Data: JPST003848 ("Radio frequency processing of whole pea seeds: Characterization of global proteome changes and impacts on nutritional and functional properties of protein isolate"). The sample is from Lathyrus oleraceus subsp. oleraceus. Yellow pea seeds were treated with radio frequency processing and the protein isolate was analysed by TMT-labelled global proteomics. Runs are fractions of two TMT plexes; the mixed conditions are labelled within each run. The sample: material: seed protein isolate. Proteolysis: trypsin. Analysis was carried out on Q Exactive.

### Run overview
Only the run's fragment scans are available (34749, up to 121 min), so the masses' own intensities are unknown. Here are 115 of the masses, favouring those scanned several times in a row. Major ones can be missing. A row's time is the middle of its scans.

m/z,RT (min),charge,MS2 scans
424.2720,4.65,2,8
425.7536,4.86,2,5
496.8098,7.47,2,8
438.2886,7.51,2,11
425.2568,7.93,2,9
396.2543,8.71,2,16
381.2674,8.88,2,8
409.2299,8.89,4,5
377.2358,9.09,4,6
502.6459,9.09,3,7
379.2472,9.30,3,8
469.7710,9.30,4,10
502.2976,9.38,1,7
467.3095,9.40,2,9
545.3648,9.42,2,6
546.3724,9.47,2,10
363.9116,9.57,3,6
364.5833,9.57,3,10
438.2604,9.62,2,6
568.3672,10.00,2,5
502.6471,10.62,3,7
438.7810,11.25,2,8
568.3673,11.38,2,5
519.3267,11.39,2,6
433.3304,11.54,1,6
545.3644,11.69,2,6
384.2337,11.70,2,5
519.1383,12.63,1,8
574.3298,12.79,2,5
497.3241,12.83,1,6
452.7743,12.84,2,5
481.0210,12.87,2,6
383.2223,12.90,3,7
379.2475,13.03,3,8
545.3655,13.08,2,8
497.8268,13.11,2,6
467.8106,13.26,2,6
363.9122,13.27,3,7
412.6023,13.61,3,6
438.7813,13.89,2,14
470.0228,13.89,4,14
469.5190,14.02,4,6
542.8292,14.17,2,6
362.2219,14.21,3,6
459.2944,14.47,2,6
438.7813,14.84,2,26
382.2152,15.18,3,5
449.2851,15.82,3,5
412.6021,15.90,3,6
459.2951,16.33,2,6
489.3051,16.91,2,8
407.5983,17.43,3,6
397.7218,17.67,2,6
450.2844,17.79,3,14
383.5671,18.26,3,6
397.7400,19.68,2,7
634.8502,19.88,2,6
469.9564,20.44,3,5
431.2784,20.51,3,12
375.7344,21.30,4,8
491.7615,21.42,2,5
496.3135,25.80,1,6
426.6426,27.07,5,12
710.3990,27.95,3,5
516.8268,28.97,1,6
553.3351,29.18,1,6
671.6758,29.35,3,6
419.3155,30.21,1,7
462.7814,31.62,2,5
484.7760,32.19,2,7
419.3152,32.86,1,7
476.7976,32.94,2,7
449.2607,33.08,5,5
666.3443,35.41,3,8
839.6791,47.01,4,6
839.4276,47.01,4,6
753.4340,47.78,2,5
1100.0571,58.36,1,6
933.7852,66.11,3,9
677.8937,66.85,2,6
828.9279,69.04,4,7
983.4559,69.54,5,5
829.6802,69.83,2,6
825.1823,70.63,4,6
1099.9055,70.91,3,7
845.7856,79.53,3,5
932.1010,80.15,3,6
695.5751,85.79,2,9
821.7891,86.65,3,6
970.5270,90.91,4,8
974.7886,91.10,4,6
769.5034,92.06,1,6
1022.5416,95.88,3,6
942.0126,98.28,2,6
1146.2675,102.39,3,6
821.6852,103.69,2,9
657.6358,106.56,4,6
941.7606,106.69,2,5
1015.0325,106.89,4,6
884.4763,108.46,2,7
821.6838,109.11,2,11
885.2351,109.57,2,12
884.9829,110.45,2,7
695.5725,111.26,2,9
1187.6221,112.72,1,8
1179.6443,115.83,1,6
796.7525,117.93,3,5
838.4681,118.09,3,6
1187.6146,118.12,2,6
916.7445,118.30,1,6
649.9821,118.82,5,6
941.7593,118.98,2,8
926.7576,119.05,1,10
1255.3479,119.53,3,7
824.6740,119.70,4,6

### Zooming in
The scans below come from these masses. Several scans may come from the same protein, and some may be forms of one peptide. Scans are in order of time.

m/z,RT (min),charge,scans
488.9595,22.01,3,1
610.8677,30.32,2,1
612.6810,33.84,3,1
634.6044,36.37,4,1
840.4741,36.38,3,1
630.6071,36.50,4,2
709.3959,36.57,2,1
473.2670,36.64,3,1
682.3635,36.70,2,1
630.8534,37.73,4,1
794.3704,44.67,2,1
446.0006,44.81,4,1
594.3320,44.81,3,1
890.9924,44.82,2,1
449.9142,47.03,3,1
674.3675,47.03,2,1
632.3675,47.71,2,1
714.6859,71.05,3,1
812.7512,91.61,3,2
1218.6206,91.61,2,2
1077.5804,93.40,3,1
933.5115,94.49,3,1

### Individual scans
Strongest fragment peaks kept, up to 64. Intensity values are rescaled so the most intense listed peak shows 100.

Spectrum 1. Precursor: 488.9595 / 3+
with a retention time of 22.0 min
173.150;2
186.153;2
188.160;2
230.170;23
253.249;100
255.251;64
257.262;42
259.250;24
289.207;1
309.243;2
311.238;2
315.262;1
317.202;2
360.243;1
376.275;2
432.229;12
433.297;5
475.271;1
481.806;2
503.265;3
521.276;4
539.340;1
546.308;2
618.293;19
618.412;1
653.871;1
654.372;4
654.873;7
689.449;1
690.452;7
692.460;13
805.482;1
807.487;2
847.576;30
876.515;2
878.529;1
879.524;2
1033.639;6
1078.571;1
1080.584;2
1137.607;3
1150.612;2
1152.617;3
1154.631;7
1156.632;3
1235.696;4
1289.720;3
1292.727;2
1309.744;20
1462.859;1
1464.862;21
Peak identities: 230.170 is whole tag | 289.207 is a1+ | 317.202 is b1+ | 376.275 is y1+ | 432.229 is b2+ | 433.297 is y2+ | 475.271 is a3+ | 481.806 is y5++ | 503.265 is b3+ | 618.293 is b4+ | 847.576 is y4+ | 1033.639 is y6+ | 1464.862 is prec+
Ranked matches:
1) [TMT6plex]-SDAN[Deamidated]GK[TMT6plex]GK[TMT6plex] (firm)

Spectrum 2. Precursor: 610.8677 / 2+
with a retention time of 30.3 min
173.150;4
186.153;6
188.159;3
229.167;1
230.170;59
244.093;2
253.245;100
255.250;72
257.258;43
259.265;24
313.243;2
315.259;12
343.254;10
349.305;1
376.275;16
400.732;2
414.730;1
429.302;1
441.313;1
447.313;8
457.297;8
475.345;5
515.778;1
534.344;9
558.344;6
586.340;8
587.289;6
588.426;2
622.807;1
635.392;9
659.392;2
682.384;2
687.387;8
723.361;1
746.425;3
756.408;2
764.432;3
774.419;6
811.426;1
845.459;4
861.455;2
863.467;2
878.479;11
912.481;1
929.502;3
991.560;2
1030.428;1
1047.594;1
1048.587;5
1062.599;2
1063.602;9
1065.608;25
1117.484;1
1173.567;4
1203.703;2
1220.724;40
Peak identities: 230.170 is whole tag | 315.259 is a1+ | 343.254 is b1+ | 376.275 is y1+ | 429.302 is a2+ | 447.313 is y2+ | 457.297 is b2+ | 534.344 is y3+ | 558.344 is a3+ | 586.340 is b3+ | 635.392 is y4+ | 659.392 is a4+ | 687.387 is b4+ | 746.425 is y5-H2O+ | 756.408 is b5-H2O+ | 764.432 is y5+ | 774.419 is b5+ | 845.459 is b6+ | 861.455 is y6-NH3+ | 878.479 is y6+ | 1220.724 is prec+
Ranked matches:
1) [TMT6plex]-INETSAK[TMT6plex] (firm)

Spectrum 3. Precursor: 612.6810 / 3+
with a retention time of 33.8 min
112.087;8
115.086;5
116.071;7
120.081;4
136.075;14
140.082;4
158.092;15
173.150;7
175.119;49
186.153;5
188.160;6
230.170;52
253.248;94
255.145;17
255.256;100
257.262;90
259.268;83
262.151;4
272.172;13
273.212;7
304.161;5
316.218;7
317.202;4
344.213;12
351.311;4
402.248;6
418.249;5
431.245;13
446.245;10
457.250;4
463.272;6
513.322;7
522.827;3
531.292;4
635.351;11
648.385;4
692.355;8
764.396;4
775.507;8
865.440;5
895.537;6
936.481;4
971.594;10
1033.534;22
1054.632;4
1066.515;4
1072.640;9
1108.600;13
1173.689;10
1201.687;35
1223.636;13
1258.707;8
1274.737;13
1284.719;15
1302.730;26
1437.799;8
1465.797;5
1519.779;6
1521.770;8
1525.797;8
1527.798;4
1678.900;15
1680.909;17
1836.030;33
Peak identities: 112.087 is R-NH3 immonium | 136.075 is Y immonium | 158.092 is y1-NH3+ | 175.119 is y1+ | 230.170 is whole tag | 255.145 is y2-NH3+ | 272.172 is y2+ | 317.202 is b1+ | 418.249 is a2+ | 446.245 is b2+ | 635.351 is y5+ | 764.396 is y6+ | 775.507 is a3+ | 865.440 is y7+ | 936.481 is y8+ | 971.594 is b5+ | 1033.534 is y9+ | 1054.632 is b6-H2O+ | 1072.640 is b6+ | 1173.689 is a7+ | 1201.687 is b7+ | 1274.737 is a8+ | 1284.719 is b8-H2O+ | 1302.730 is b8+ | 1437.799 is a9+ | 1465.797 is b9+ | 1836.030 is prec+
Ranked matches:
1) [TMT6plex]-SEK[TMT6plex]PATETYVPR (firm)

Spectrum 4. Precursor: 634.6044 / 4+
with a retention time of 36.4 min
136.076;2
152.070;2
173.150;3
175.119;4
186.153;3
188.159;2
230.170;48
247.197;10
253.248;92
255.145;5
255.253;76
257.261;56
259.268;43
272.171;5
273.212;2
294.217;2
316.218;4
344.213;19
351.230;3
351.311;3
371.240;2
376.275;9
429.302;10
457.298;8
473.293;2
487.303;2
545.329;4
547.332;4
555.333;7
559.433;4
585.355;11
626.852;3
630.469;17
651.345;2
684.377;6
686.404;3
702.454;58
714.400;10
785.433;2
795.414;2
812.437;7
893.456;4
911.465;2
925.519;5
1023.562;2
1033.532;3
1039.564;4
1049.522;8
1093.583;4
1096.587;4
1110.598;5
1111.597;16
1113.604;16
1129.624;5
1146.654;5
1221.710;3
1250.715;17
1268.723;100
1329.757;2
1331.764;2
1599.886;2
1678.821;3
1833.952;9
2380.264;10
Peak identities: -
Ranked matches: unidentified

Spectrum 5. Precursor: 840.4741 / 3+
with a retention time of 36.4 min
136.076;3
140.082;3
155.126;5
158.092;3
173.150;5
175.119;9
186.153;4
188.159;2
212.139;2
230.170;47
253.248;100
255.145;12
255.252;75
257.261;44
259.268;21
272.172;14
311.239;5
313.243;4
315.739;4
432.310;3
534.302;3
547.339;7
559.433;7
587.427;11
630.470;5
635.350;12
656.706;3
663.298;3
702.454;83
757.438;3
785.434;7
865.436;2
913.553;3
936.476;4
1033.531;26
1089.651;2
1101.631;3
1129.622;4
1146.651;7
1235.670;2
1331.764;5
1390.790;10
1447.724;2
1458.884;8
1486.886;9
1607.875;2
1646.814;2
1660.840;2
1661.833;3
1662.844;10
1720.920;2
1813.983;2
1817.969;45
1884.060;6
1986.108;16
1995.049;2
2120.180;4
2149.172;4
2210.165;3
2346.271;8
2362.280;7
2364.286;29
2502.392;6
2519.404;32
Compared with scan 3, the neutral mass is about 683.38 Da heavier. Recurring here: that scan's y1+, y2+, y5+, y7+, y8+ and y9+. Moved by the same mass: that scan's b2+ to 1129.622 (b6+ here), b8+ to 1986.108 (b12+ here), b9+ to 2149.172 (b13+ here).
Peak identities: 136.076 is Y immonium | 158.092 is y1-NH3+ | 175.119 is y1+ | 230.170 is whole tag | 255.145 is y2-NH3+ | 272.172 is y2+ | 534.302 is y4+ | 559.433 is a1+ | 587.427 is b1+ | 635.350 is y5+ | 663.298 is int(PATETY) | 702.454 is b2+ | 785.434 is int(PNSEK[TMT6plex]) | 865.436 is y7+ | 913.553 is b4+ | 936.476 is y8+ | 1033.531 is y9+ | 1101.631 is a6+ | 1129.622 is b6+ | 1390.790 is y10+ | 1458.884 is a7+ | 1486.886 is b7+ | 1720.920 is y13+ | 1817.969 is y14+ | 1986.108 is b12+ | 2149.172 is b13+ | 2519.404 is prec+
Ranked matches:
1) [TMT6plex]-K[TMT6plex]DPNSEK[TMT6plex]PATETYVPR (firm)

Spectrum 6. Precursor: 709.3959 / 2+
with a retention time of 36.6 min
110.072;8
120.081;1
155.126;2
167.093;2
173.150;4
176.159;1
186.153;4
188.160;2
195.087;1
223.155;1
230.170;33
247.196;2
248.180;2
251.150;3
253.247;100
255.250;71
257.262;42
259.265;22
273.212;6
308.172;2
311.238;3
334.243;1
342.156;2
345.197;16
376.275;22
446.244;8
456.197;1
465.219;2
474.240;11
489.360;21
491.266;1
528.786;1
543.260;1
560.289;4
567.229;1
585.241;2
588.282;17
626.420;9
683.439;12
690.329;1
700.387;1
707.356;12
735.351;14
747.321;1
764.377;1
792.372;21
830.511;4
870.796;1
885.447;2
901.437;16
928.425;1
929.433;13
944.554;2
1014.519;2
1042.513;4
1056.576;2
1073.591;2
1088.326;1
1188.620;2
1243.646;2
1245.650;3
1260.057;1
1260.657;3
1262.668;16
Peak identities: 110.072 is H immonium | 120.081 is F immonium | 230.170 is whole tag | 308.172 is int(GHL) | 342.156 is int(FGH) | 345.197 is b1+ | 376.275 is y1+ | 446.244 is a2+ | 456.197 is int(NFGH) | 465.219 is b6++ | 474.240 is b2+ | 489.360 is y2+ | 528.786 is y7-NH3++ | 560.289 is a3+ | 588.282 is b3+ | 626.420 is y3+ | 683.439 is y4+ | 700.387 is prec-H2O++ | 707.356 is a4+ | 735.351 is b4+ | 764.377 is a5+ | 792.372 is b5+ | 830.511 is y5+ | 901.437 is a6+ | 929.433 is b6+ | 944.554 is y6+ | 1014.519 is a7+ | 1042.513 is b7+ | 1056.576 is y7-NH3+ | 1073.591 is y7+
Ranked matches:
1) [TMT6plex]-DENFGHLK[TMT6plex] (firm)

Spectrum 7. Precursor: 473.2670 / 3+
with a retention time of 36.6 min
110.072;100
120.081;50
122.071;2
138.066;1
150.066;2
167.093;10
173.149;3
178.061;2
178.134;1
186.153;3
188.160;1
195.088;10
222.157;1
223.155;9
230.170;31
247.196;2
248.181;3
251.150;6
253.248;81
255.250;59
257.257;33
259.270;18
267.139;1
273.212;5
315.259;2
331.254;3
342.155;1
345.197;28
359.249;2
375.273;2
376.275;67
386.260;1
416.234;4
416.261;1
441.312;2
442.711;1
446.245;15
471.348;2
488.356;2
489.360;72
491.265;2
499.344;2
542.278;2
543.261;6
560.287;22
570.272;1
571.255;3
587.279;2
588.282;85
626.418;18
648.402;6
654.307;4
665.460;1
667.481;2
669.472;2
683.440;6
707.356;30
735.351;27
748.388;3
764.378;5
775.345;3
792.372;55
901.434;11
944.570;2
Same neutral mass as scan 6, in a different charge state and at about the same time. Recurring here: scan 6's b1+, b3+, b4+, b5+, y1+, y2+, y3+ and y4+.
Peak identities: 110.072 is H immonium | 120.081 is F immonium | 167.093 is int(GH-CO) | 195.088 is int(GH) | 223.155 is int(HL-CO) | 230.170 is whole tag | 251.150 is int(HL) | 342.155 is int(FGH) | 345.197 is b1+ | 359.249 is y1-NH3+ | 376.275 is y1+ | 446.245 is a2+ | 471.348 is y2-H2O+ | 489.360 is y2+ | 560.287 is a3+ | 570.272 is b3-H2O+ | 571.255 is b3-NH3+ | 588.282 is b3+ | 626.418 is y3+ | 683.440 is y4+ | 707.356 is a4+ | 735.351 is b4+ | 764.378 is a5+ | 775.345 is b5-NH3+ | 792.372 is b5+
Ranked matches:
1) [TMT6plex]-DENFGHLK[TMT6plex] (firm)

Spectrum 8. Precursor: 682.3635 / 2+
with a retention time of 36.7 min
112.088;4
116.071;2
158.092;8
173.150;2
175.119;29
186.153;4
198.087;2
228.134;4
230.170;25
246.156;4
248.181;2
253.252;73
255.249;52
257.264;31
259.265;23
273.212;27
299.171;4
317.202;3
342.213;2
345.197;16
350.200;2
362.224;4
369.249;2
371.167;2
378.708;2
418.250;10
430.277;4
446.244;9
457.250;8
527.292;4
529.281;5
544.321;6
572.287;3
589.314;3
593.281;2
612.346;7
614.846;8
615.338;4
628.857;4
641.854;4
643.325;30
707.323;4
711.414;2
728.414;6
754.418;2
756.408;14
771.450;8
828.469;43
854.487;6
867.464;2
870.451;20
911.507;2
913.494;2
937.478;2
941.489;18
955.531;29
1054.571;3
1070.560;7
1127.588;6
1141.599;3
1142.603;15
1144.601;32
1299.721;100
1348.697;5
Peak identities: 112.088 is R-NH3 immonium | 158.092 is y1-NH3+ | 175.119 is y1+ | 230.170 is whole tag | 246.156 is y2+ | 317.202 is a1+ | 342.213 is y3-NH3+ | 345.197 is b1+ | 418.250 is a2+ | 430.277 is y4+ | 446.244 is b2+ | 527.292 is y5-NH3+ | 529.281 is b3-CH4SO+ | 544.321 is y5+ | 593.281 is b3+ | 643.325 is b4-CH4SO+ | 707.323 is b4+ | 754.418 is y7-NH3+ | 756.408 is b5-CH4SO+ | 771.450 is y7+ | 854.487 is y8-CH4SO+ | 870.451 is b6-CH4SO+ | 941.489 is b7-CH4SO+ | 955.531 is y9-CH4SO+ | 1054.571 is b8-CH4SO+
Ranked matches:
1) [TMT6plex]-DTM[Oxidation]NINALAR (good)

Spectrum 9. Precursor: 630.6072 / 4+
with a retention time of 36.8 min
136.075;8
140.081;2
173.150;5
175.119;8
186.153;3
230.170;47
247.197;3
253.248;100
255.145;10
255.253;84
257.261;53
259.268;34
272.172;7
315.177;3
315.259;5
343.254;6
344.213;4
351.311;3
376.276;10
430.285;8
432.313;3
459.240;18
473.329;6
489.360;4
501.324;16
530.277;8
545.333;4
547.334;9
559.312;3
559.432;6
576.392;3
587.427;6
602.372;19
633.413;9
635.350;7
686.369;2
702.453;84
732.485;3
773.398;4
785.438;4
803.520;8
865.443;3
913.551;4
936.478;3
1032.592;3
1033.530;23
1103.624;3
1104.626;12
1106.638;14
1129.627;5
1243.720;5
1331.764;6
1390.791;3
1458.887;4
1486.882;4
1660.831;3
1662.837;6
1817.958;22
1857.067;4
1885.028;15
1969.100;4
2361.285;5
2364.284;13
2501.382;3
The same neutral mass as scan 5, at another charge and at about the same time. The peaks in common include that scan's y1+, y2+, y5+, y7+, y8+, y9+, y10+ and y14+.
Peak identities: 136.075 is Y immonium | 175.119 is y1+ | 230.170 is whole tag | 255.145 is y2-NH3+ | 272.172 is y2+ | 559.432 is a1+ | 587.427 is b1+ | 635.350 is y5+ | 702.453 is b2+ | 785.438 is int(PNSEK[TMT6plex]) | 865.443 is y7+ | 913.551 is b4+ | 936.478 is y8+ | 1033.530 is y9+ | 1129.627 is b6+ | 1390.791 is y10+ | 1458.887 is a7+ | 1486.882 is b7+ | 1817.958 is y14+ | 1969.100 is b12-NH3+
Ranked matches:
1) [TMT6plex]-K[TMT6plex]DPNSEK[TMT6plex]PATETYVPR (firm)

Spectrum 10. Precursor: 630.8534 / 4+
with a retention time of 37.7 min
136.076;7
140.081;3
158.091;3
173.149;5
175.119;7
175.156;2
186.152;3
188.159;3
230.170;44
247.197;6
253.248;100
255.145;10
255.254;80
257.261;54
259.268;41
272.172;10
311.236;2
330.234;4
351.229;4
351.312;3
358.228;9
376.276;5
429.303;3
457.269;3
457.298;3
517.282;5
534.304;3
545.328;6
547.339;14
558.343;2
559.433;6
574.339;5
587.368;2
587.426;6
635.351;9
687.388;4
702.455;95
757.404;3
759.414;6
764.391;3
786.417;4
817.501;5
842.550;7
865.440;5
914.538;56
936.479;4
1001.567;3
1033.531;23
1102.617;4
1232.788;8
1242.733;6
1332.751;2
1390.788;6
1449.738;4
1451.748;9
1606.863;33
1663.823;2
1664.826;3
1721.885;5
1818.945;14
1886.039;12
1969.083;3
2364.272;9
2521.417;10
Against scan 5, this peptide measures about 0.98 Da heavier. The peaks in common include scan 5's y1+, y2+, y4+, y5+, y7+, y8+, y9+ and y10+. Shifted by that mass: scan 5's b4+ to 914.538, y13+ to 1721.885, y14+ to 1818.945.
Peak identities: 136.076 is Y immonium | 158.091 is y1-NH3+ | 175.119 is y1+ | 230.170 is whole tag | 255.145 is y2-NH3+ | 272.172 is y2+ | 517.282 is y4-NH3+ | 534.304 is y4+ | 559.433 is a1+ | 574.339 is int(SEK[TMT6plex]) | 587.426 is b1+ | 635.351 is y5+ | 687.388 is y10-NH3++ | 702.455 is b2+ | 764.391 is y6+ | 786.417 is int(PN[Deamidated]SEK[TMT6plex]) | 865.440 is y7+ | 914.538 is b4+ | 936.479 is y8+ | 1001.567 is b5+ | 1033.531 is y9+ | 1390.788 is y10+ | 1606.863 is y12+ | 1721.885 is y13+ | 1818.945 is y14+ | 1886.039 is b11+ | 1969.083 is b12-H2O+
Ranked matches:
1) [TMT6plex]-K[TMT6plex]DPN[Deamidated]SEK[TMT6plex]PATETYVPR (firm)

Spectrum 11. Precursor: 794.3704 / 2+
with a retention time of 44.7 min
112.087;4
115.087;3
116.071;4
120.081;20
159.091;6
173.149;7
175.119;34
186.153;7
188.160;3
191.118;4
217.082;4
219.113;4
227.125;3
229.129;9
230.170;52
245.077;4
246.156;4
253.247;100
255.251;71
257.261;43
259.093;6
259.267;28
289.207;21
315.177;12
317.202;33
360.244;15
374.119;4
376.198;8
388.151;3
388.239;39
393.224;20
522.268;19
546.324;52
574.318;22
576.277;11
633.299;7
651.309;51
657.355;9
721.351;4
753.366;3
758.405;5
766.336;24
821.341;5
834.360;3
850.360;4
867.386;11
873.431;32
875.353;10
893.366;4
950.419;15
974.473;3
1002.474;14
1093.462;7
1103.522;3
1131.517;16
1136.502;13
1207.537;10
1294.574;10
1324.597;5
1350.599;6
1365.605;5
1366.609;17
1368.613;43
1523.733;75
Peak identities: 112.087 is R-NH3 immonium | 120.081 is F immonium | 159.091 is W immonium | 175.119 is y1+ | 229.129 is y2-NH3+ | 230.170 is whole tag | 246.156 is y2+ | 289.207 is a1+ | 317.202 is b1+ | 360.244 is a2+ | 374.119 is int(DEE) | 376.198 is y3-NH3+ | 388.239 is b2+ | 393.224 is y3+ | 522.268 is y4+ | 546.324 is a3+ | 574.318 is b3+ | 633.299 is y5-H2O+ | 651.309 is y5+ | 657.355 is b4-CH4SO+ | 721.351 is b4+ | 758.405 is b5-CH4SO+ | 766.336 is y6+ | 850.360 is y7-NH3+ | 867.386 is y7+ | 873.431 is b6-CH4SO+ | 950.419 is y8-CH4SO+ | 1002.474 is b7-CH4SO+ | 1131.517 is b8-CH4SO+ | 1136.502 is y9-CH4SO+ | 1207.537 is y10-CH4SO+
Ranked matches:
1) [TMT6plex]-SAWM[Oxidation]TDEEFAR (firm)

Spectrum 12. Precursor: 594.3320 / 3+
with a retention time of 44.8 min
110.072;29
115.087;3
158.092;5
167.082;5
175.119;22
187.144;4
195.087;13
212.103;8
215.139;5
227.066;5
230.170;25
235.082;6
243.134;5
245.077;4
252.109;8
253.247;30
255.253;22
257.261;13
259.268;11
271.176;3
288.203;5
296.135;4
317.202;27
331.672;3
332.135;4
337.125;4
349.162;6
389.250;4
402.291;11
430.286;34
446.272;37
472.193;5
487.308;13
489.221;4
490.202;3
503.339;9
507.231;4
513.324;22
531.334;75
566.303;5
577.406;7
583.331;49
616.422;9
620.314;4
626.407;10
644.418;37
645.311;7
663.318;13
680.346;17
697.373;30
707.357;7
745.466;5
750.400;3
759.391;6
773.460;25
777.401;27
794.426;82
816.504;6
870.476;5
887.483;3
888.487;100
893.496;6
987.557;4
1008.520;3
Peak identities: 110.072 is H immonium | 158.092 is y1-NH3+ | 175.119 is y1+ | 187.144 is int(LT-CO) | 195.087 is int(HG) | 212.103 is int(PN) | 215.139 is int(LT) | 227.066 is int(ED-H2O) | 230.170 is whole tag | 243.134 is int(LE) | 245.077 is int(ED) | 252.109 is int(NH) | 271.176 is y2-NH3+ | 288.203 is y2+ | 296.135 is int(HGT) | 317.202 is b1+ | 349.162 is int(PNH) | 389.250 is y3+ | 402.291 is a2+ | 430.286 is b2+ | 446.272 is y4+ | 503.339 is a3+ | 507.231 is int(PNHGT) | 513.324 is b3-H2O+ | 531.334 is b3+ | 566.303 is y5-NH3+ | 583.331 is y5+ | 616.422 is a4+ | 620.314 is int(PNHGTI) | 626.407 is b4-H2O+ | 644.418 is b4+ | 680.346 is y6-NH3+ | 697.373 is y6+ | 745.466 is a5+ | 773.460 is b5+ | 777.401 is y7-NH3+ | 794.426 is y7+ | 870.476 is b6-H2O+ | 888.487 is b6+ | 893.496 is y8+ | 987.557 is b7+ | 1008.520 is y9+
Ranked matches:
1) [TMT6plex]-SLTLEDVPNHGTIR (firm)

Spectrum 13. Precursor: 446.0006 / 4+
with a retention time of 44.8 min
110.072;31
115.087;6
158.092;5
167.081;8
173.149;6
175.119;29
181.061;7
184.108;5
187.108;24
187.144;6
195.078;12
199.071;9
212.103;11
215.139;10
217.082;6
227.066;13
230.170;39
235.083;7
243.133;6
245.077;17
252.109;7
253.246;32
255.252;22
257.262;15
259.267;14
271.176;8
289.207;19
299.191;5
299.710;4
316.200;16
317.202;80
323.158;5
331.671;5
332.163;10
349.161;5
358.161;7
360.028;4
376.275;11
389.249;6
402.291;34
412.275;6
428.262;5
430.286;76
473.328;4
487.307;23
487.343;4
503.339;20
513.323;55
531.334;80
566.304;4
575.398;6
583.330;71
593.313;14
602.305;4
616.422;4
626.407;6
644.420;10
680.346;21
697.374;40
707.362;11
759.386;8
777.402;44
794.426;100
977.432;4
Same neutral mass as scan 12, at another charge and at about the same time. The peaks in common include that scan's b2+, b3+, b4+, y1+, y3+, y5+, y6+ and y7+.
Peak identities: 110.072 is H immonium | 158.092 is y1-NH3+ | 175.119 is y1+ | 184.108 is int(PN-CO) | 187.144 is int(LT-CO) | 212.103 is int(PN) | 215.139 is int(LT) | 217.082 is int(ED-CO) | 227.066 is int(ED-H2O) | 230.170 is whole tag | 243.133 is int(LE) | 245.077 is int(ED) | 252.109 is int(NH) | 271.176 is y2-NH3+ | 289.207 is a1+ | 317.202 is b1+ | 349.161 is int(PNH) | 358.161 is int(LED) | 389.249 is y3+ | 402.291 is a2+ | 412.275 is b2-H2O+ | 428.262 is y4-H2O+ | 430.286 is b2+ | 503.339 is a3+ | 513.323 is b3-H2O+ | 531.334 is b3+ | 566.304 is y5-NH3+ | 583.330 is y5+ | 616.422 is a4+ | 626.407 is b4-H2O+ | 644.420 is b4+ | 680.346 is y6-NH3+ | 697.374 is y6+ | 777.402 is y7-NH3+ | 794.426 is y7+
Ranked matches:
1) [TMT6plex]-SLTLEDVPNHGTIR (firm)

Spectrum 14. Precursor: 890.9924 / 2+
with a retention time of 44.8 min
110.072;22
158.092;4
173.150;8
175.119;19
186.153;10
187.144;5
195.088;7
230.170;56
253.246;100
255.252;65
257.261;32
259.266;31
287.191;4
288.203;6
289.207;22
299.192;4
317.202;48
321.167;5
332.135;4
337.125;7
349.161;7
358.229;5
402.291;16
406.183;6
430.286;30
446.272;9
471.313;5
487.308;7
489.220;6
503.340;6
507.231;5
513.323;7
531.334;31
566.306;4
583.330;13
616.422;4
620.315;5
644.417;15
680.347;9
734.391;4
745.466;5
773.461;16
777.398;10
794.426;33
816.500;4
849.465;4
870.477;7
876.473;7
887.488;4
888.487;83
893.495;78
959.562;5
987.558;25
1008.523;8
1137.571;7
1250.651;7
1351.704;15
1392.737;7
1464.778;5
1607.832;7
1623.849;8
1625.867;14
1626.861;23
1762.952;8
Same neutral mass as scan 13, at another charge and at about the same time. Recurring here: scan 13's b1+, b2+, b3+, b4+, y1+, y5+ and y7+.
Peak identities: 110.072 is H immonium | 158.092 is y1-NH3+ | 175.119 is y1+ | 195.088 is int(HG) | 230.170 is whole tag | 288.203 is y2+ | 289.207 is a1+ | 317.202 is b1+ | 349.161 is int(PNH) | 402.291 is a2+ | 406.183 is int(PNHG) | 430.286 is b2+ | 446.272 is y4+ | 503.340 is a3+ | 507.231 is int(PNHGT) | 513.323 is b3-H2O+ | 531.334 is b3+ | 566.306 is y5-NH3+ | 583.330 is y5+ | 616.422 is a4+ | 620.315 is int(PNHGTI) | 644.417 is b4+ | 680.347 is y6-NH3+ | 745.466 is a5+ | 773.461 is b5+ | 777.398 is y7-NH3+ | 794.426 is y7+ | 870.477 is b6-H2O+ | 876.473 is y8-NH3+ | 888.487 is b6+ | 893.495 is y8+ | 959.562 is a7+ | 987.558 is b7+ | 1008.523 is y9+ | 1137.571 is y10+ | 1250.651 is y11+ | 1351.704 is y12+ | 1392.737 is b11+ | 1464.778 is y13+
Ranked matches:
1) [TMT6plex]-SLTLEDVPNHGTIR (firm)

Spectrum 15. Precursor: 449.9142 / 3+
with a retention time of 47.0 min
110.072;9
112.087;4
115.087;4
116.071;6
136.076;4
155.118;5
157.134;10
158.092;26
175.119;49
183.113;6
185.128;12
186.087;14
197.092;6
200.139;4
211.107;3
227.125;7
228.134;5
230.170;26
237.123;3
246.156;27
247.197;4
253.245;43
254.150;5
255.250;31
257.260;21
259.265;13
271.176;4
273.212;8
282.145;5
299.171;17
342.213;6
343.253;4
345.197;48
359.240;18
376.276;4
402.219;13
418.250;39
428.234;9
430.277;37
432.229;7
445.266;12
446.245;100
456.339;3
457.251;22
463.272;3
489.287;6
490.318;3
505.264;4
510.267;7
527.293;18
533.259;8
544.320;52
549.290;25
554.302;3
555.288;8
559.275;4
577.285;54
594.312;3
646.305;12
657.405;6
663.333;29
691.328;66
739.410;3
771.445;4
Relative to scan 8, this peptide measures about 15.99 Da lighter. Recurring here: that scan's b1+, b2+, y1+, y2+, y4+, y5+ and y7+. Moved by the same mass: scan 8's b3+ to 577.285, b4+ to 691.328.
Peak identities: 112.087 is R-NH3 immonium | 157.134 is int(AL-CO) | 158.092 is y1-NH3+ | 175.119 is y1+ | 185.128 is int(AL) | 186.087 is int(NA) | 200.139 is int(NI-CO) | 228.134 is int(NI) | 230.170 is whole tag | 246.156 is y2+ | 299.171 is int(INA) | 342.213 is y3-NH3+ | 345.197 is b1+ | 359.240 is y3+ | 418.250 is a2+ | 428.234 is b2-H2O+ | 430.277 is y4+ | 446.245 is b2+ | 527.293 is y5-NH3+ | 544.320 is y5+ | 549.290 is a3+ | 559.275 is b3-H2O+ | 577.285 is b3+ | 657.405 is y6+ | 663.333 is a4+ | 691.328 is b4+ | 771.445 is y7+
Ranked matches:
1) [TMT6plex]-DTMNINALAR (firm)

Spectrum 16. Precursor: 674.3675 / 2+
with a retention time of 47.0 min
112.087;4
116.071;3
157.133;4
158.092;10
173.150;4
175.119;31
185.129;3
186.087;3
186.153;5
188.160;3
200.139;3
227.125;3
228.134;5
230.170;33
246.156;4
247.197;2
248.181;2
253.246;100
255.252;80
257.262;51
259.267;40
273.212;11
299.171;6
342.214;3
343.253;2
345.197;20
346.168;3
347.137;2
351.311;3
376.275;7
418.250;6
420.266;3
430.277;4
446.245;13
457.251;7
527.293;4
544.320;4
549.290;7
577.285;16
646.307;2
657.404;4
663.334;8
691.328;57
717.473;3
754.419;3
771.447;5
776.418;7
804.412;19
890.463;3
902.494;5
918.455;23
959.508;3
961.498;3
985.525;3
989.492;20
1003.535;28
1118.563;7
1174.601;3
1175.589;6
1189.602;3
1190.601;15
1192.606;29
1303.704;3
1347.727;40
The same neutral mass as scan 15, in a different charge state and at about the same time. The peaks in common include scan 15's b3+, b4+, y1+, y2+, y4+, y5+, y6+ and y7+.
Peak identities: 112.087 is R-NH3 immonium | 158.092 is y1-NH3+ | 175.119 is y1+ | 230.170 is whole tag | 246.156 is y2+ | 299.171 is int(INA) | 342.214 is y3-NH3+ | 345.197 is b1+ | 347.137 is int(TMN) | 418.250 is a2+ | 430.277 is y4+ | 446.245 is b2+ | 527.293 is y5-NH3+ | 544.320 is y5+ | 549.290 is a3+ | 577.285 is b3+ | 657.404 is y6+ | 663.334 is a4+ | 691.328 is b4+ | 754.419 is y7-NH3+ | 771.447 is y7+ | 776.418 is a5+ | 804.412 is b5+ | 890.463 is a6+ | 902.494 is y8+ | 918.455 is b6+ | 961.498 is a7+ | 985.525 is y9-H2O+ | 989.492 is b7+ | 1003.535 is y9+ | 1347.727 is prec+
Ranked matches:
1) [TMT6plex]-DTMNINALAR (firm)

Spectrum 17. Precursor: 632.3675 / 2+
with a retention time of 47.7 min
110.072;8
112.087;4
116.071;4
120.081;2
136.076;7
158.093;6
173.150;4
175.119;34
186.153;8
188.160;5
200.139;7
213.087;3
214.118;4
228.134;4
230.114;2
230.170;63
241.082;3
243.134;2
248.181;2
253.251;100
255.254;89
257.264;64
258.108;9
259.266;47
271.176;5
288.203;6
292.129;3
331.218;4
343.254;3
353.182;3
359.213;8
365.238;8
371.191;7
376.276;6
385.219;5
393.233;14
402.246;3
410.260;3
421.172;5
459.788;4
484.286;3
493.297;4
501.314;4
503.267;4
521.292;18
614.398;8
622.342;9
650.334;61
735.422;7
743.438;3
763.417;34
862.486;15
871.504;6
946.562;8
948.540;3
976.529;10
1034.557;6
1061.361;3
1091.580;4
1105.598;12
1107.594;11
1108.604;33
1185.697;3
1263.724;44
Peak identities: 112.087 is R-NH3 immonium | 136.076 is Y immonium | 158.093 is y1-NH3+ | 175.119 is y1+ | 230.170 is whole tag | 271.176 is y2-NH3+ | 288.203 is y2+ | 353.182 is int(QEI-H2O) | 365.238 is a1+ | 371.191 is int(QEI) | 385.219 is y3-NH3+ | 393.233 is b1+ | 402.246 is y3+ | 484.286 is y4-NH3+ | 493.297 is a2+ | 501.314 is y4+ | 521.292 is b2+ | 614.398 is y5+ | 622.342 is a3+ | 650.334 is b3+ | 735.422 is a4+ | 743.438 is y6+ | 763.417 is b4+ | 862.486 is b5+ | 871.504 is y7+ | 948.540 is a6+ | 976.529 is b6+ | 1263.724 is prec+
Ranked matches:
1) [TMT6plex]-YQEIVNIR (firm)

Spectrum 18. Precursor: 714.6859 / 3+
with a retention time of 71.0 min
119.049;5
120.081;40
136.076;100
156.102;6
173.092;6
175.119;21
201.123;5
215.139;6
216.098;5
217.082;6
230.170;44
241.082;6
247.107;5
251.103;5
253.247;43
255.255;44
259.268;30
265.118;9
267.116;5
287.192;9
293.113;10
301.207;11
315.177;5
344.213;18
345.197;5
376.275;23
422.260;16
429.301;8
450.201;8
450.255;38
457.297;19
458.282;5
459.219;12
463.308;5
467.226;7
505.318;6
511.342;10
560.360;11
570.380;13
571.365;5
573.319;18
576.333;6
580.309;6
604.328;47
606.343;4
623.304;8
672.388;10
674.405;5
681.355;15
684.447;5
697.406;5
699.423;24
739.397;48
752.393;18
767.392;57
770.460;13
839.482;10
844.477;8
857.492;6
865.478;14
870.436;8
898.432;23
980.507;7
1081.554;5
Peak identities: 136.076 is Y immonium | 175.119 is y1+ | 230.170 is whole tag | 287.192 is b1+ | 422.260 is a2+ | 450.201 is y3-NH3+ | 450.255 is b2+ | 467.226 is y3+ | 576.333 is a4+ | 580.309 is y4+ | 604.328 is b4+ | 681.355 is y5+ | 739.397 is a5+ | 752.393 is y6+ | 767.392 is b5+ | 865.478 is y7+ | 870.436 is a6+ | 898.432 is b6+ | 980.507 is y8+ | 1081.554 is y9+
Ranked matches:
1) [TMT6plex]-GYPGYMYTDLATIYER (firm)

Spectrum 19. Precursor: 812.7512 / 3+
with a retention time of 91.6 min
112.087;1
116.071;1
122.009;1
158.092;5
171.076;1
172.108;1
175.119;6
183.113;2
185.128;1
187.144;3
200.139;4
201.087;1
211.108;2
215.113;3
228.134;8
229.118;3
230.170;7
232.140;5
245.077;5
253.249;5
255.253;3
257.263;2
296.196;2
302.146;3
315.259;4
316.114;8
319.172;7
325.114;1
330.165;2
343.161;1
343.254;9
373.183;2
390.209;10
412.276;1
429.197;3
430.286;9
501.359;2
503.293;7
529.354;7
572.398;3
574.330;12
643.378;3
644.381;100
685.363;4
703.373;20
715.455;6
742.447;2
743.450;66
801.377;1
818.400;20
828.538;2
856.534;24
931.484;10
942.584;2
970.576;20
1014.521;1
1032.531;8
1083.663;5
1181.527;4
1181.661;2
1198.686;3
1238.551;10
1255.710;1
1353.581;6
Peak identities: 112.087 is R-NH3 immonium | 158.092 is y1-NH3+ | 175.119 is y1+ | 185.128 is int(AL) | 200.139 is int(LN-CO) | 201.087 is int(EA) | 215.113 is y2-NH3+ | 228.134 is int(LN) | 229.118 is int(LD) | 230.170 is whole tag | 232.140 is y2+ | 245.077 is int(DE) | 302.146 is y3-NH3+ | 315.259 is a1+ | 316.114 is int(DEA) | 319.172 is y3+ | 330.165 is int(TID) | 343.161 is int(NLD) | 343.254 is b1+ | 373.183 is y4-NH3+ | 390.209 is y4+ | 412.276 is b2-H2O+ | 429.197 is int(IDEA) | 430.286 is b2+ | 501.359 is a3+ | 503.293 is y5+ | 529.354 is b3+ | 574.330 is y6+ | 644.381 is b4+ | 685.363 is y7-H2O+ | 703.373 is y7+ | 715.455 is a5+ | 743.450 is b5+ | 801.377 is y8-NH3+ | 818.400 is y8+ | 828.538 is a6+ | 856.534 is b6+ | 931.484 is y9+ | 942.584 is a7+ | 970.576 is b7+ | 1014.521 is y10-H2O+ | 1032.531 is y10+ | 1083.663 is b8+ | 1181.527 is y11+ | 1181.661 is b9-NH3+ | 1198.686 is b9+ | 1238.551 is y12+ | 1255.710 is b10+ | 1353.581 is y13+
Ranked matches:
1) [+229.1629]-ISVDVLNLDGC[+45.9877]TIDEALASGR (good)

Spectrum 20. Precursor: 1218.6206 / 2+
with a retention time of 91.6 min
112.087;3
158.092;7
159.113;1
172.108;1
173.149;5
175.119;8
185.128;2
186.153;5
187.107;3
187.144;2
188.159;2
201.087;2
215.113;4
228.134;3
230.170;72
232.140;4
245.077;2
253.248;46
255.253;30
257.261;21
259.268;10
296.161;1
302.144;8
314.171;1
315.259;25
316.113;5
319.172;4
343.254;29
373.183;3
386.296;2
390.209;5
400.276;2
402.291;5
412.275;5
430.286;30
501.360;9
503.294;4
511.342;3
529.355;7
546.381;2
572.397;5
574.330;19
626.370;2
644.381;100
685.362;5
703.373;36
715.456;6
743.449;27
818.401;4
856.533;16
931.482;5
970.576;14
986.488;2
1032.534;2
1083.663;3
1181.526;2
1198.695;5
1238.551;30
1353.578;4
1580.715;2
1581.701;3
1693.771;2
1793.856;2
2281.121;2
Same neutral mass as scan 19, in a different charge state and at about the same time. The peaks in common include that scan's y6+, y7+, y8+, y9+, y10+, y11+, y12+ and y13+.
Peak identities: 112.087 is R-NH3 immonium | 158.092 is y1-NH3+ | 159.113 is int(SV-CO) | 175.119 is y1+ | 185.128 is int(AL) | 187.107 is int(SV) | 201.087 is int(EA) | 215.113 is y2-NH3+ | 228.134 is int(LN) | 230.170 is whole tag | 232.140 is y2+ | 245.077 is int(DE) | 302.144 is y3-NH3+ | 314.171 is int(VDV) | 315.259 is a1+ | 316.113 is int(DEA) | 319.172 is y3+ | 343.254 is b1+ | 373.183 is y4-NH3+ | 390.209 is y4+ | 402.291 is a2+ | 412.275 is b2-H2O+ | 430.286 is b2+ | 501.360 is a3+ | 503.294 is y5+ | 511.342 is b3-H2O+ | 529.355 is b3+ | 574.330 is y6+ | 626.370 is b4-H2O+ | 644.381 is b4+ | 685.362 is y7-H2O+ | 703.373 is y7+ | 715.456 is a5+ | 743.449 is b5+ | 818.401 is y8+ | 856.533 is b6+ | 931.482 is y9+ | 970.576 is b7+ | 1032.534 is y10+ | 1083.663 is b8+ | 1181.526 is y11+ | 1198.695 is b9+ | 1238.551 is y12+ | 1353.578 is y13+ | 1580.715 is y15+
Ranked matches:
1) [+229.1629]-ISVDVLNLDGC[+45.9877]TIDEALASGR (good)

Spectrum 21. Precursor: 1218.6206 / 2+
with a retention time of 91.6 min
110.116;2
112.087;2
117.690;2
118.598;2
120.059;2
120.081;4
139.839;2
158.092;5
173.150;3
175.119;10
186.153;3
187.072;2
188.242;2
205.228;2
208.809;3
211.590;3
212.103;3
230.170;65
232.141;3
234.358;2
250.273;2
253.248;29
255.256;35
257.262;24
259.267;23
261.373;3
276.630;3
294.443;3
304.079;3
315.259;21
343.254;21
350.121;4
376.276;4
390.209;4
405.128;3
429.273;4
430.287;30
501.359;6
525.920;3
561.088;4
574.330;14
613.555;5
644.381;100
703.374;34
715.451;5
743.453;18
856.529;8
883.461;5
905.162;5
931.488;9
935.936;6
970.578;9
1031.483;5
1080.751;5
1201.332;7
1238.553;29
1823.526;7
Same precursor as scan 20 and at about the same time. The peaks in common include that scan's b7+, y1+, y2+, y4+, y6+, y7+, y9+ and y12+.
Peak identities: 112.087 is R-NH3 immonium | 158.092 is y1-NH3+ | 175.119 is y1+ | 230.170 is whole tag | 232.141 is y2+ | 315.259 is a1+ | 343.254 is b1+ | 390.209 is y4+ | 430.287 is b2+ | 501.359 is a3+ | 574.330 is y6+ | 644.381 is b4+ | 703.374 is y7+ | 715.451 is a5+ | 743.453 is b5+ | 856.529 is b6+ | 931.488 is y9+ | 970.578 is b7+ | 1238.553 is y12+
Ranked matches:
1) [+229.1629]-ISVDVLNLDGC[+45.9877]TIDEALASGR (good)

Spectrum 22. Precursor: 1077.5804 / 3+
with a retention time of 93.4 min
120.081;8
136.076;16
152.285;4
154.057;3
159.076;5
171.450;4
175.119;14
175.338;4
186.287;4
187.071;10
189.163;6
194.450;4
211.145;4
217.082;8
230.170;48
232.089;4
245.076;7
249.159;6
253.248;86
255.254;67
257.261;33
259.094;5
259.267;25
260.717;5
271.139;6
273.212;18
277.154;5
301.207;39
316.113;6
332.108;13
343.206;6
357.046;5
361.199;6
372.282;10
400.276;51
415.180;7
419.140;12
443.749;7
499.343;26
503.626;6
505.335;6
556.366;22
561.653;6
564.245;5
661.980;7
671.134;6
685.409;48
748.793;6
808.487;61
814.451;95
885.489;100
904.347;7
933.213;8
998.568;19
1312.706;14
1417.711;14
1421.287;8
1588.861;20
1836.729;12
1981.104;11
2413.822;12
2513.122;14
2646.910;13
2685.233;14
Peak identities: 120.081 is F immonium | 136.076 is Y immonium | 159.076 is int(GE-CO) | 175.119 is y1+ | 187.071 is int(GE) | 217.082 is int(SE) | 230.170 is whole tag | 245.076 is int(ED) | 249.159 is int(LY-CO) | 259.094 is int(EE) | 273.212 is a1+ | 277.154 is int(LY) | 301.207 is b1+ | 316.113 is int(GEE) | 332.108 is int(SED) | 372.282 is a2+ | 400.276 is b2+ | 415.180 is int(VGEE) | 419.140 is int(SSED) | 499.343 is b3+ | 505.335 is int(K[TMT6plex]F) | 556.366 is b4+ | 685.409 is b5+ | 808.487 is y4+ | 814.451 is b6+ | 885.489 is b7+ | 998.568 is b8+ | 1312.706 is y8+ | 1588.861 is y10+
Ranked matches:
1) [TMT6plex]-AVVGEEALSSEDLLYLEFLDK[TMT6plex]FER (firm)

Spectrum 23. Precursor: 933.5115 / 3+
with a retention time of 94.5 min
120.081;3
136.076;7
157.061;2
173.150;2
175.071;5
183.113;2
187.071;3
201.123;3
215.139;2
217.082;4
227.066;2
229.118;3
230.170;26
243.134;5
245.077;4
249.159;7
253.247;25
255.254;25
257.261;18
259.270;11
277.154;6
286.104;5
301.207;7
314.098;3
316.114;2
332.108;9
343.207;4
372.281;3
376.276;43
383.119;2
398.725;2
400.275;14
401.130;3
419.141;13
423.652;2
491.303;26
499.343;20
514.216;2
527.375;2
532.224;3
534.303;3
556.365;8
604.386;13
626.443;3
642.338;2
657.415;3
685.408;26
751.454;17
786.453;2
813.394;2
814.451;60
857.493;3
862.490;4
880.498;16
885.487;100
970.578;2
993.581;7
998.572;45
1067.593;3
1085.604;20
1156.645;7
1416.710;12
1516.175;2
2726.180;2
Compared with scan 22, the neutral mass is about 432.21 Da lighter. Recurring here: that scan's b1+, b2+, b3+, b4+, b5+, b6+, b7+ and b8+. Shifted by that mass: scan 22's y4+ to 376.276 (y1+ here), y8+ to 880.498 (y5+ here), y10+ to 1156.645 (y7+ here).
Peak identities: 120.081 is F immonium | 136.076 is Y immonium | 157.061 is int(SS-H2O) | 175.071 is int(SS) | 183.113 is int(LS-H2O) | 187.071 is int(GE) | 201.123 is int(LS) | 215.139 is int(LE-CO) | 217.082 is int(SE) | 227.066 is int(ED-H2O) | 229.118 is int(DL) | 230.170 is whole tag | 243.134 is int(LE) | 245.077 is int(ED) | 249.159 is int(LY-CO) | 277.154 is int(LY) | 301.207 is b1+ | 314.098 is int(SED-H2O) | 316.114 is int(GEE) | 332.108 is int(SED) | 372.281 is a2+ | 376.276 is y1+ | 400.275 is b2+ | 419.141 is int(SSED) | 491.303 is y2+ | 499.343 is b3+ | 556.365 is b4+ | 604.386 is y3+ | 657.415 is a5+ | 685.408 is b5+ | 751.454 is y4+ | 786.453 is a6+ | 814.451 is b6+ | 857.493 is a7+ | 862.490 is y5-H2O+ | 880.498 is y5+ | 885.487 is b7+ | 970.578 is a8+ | 993.581 is y6+ | 998.572 is b8+ | 1067.593 is b9-H2O+ | 1085.604 is b9+ | 1156.645 is y7+ | 1416.710 is b12+
Ranked matches:
1) [TMT6plex]-AVVGEEALSSEDLLYLEFLDK[TMT6plex] (firm)

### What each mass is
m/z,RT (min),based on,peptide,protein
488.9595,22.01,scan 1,[TMT6plex]-SDAN[Deamidated]GK[TMT6plex]GK[TMT6plex],LOX1.2
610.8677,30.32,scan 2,[TMT6plex]-INETSAK[TMT6plex],LOX1.2
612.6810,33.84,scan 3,[TMT6plex]-SEK[TMT6plex]PATETYVPR,LOX1.2
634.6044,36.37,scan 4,not assigned,-
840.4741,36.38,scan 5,[TMT6plex]-K[TMT6plex]DPNSEK[TMT6plex]PATETYVPR,LOX1.2
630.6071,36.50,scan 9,[TMT6plex]-K[TMT6plex]DPNSEK[TMT6plex]PATETYVPR,LOX1.2
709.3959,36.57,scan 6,[TMT6plex]-DENFGHLK[TMT6plex],LOX1.2
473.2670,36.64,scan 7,[TMT6plex]-DENFGHLK[TMT6plex],LOX1.2
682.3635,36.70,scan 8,[TMT6plex]-DTM[Oxidation]NINALAR,a variant or close relative of LOX1.2
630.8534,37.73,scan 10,[TMT6plex]-K[TMT6plex]DPN[Deamidated]SEK[TMT6plex]PATETYVPR,LOX1.2
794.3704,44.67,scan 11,[TMT6plex]-SAWM[Oxidation]TDEEFAR,LOX1.2
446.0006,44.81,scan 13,[TMT6plex]-SLTLEDVPNHGTIR,LOX1.2
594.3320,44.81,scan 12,[TMT6plex]-SLTLEDVPNHGTIR,LOX1.2
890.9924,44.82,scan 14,[TMT6plex]-SLTLEDVPNHGTIR,LOX1.2
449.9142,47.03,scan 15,[TMT6plex]-DTMNINALAR,a variant or close relative of LOX1.2
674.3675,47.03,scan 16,[TMT6plex]-DTMNINALAR,a variant or close relative of LOX1.2
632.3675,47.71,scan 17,[TMT6plex]-YQEIVNIR,Vacuolar proton pump subunit B (A0A9D4WFA1)
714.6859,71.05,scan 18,[TMT6plex]-GYPGYMYTDLATIYER,Vacuolar proton pump subunit B (A0A9D4WFA1)
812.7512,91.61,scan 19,[+229.1629]-ISVDVLNLDGC[+45.9877]TIDEALASGR,LOX1.2
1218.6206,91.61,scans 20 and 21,[+229.1629]-ISVDVLNLDGC[+45.9877]TIDEALASGR,LOX1.2
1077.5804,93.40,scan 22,[TMT6plex]-AVVGEEALSSEDLLYLEFLDK[TMT6plex]FER,Vacuolar proton pump subunit B (A0A9D4WFA1)
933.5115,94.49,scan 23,[TMT6plex]-AVVGEEALSSEDLLYLEFLDK[TMT6plex],Vacuolar proton pump subunit B (A0A9D4WFA1)

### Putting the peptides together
- Scans 1, 2, 3, 5, 6, 7, 8, 9, 10, 11, 12, 13, 14, 15, 16, 19, 20 and 21: 9 peptides of Seed linoleate 9S-lipoxygenase-2 (LOX1.2, P14856) or of its close relatives.
- Scans 17, 18, 22 and 23: 4 peptides of Vacuolar proton pump subunit B (KIW84_066255, A0A9D4WFA1). These scans cover residues 74-81, 333-348 and 448-471 of its 521 residues.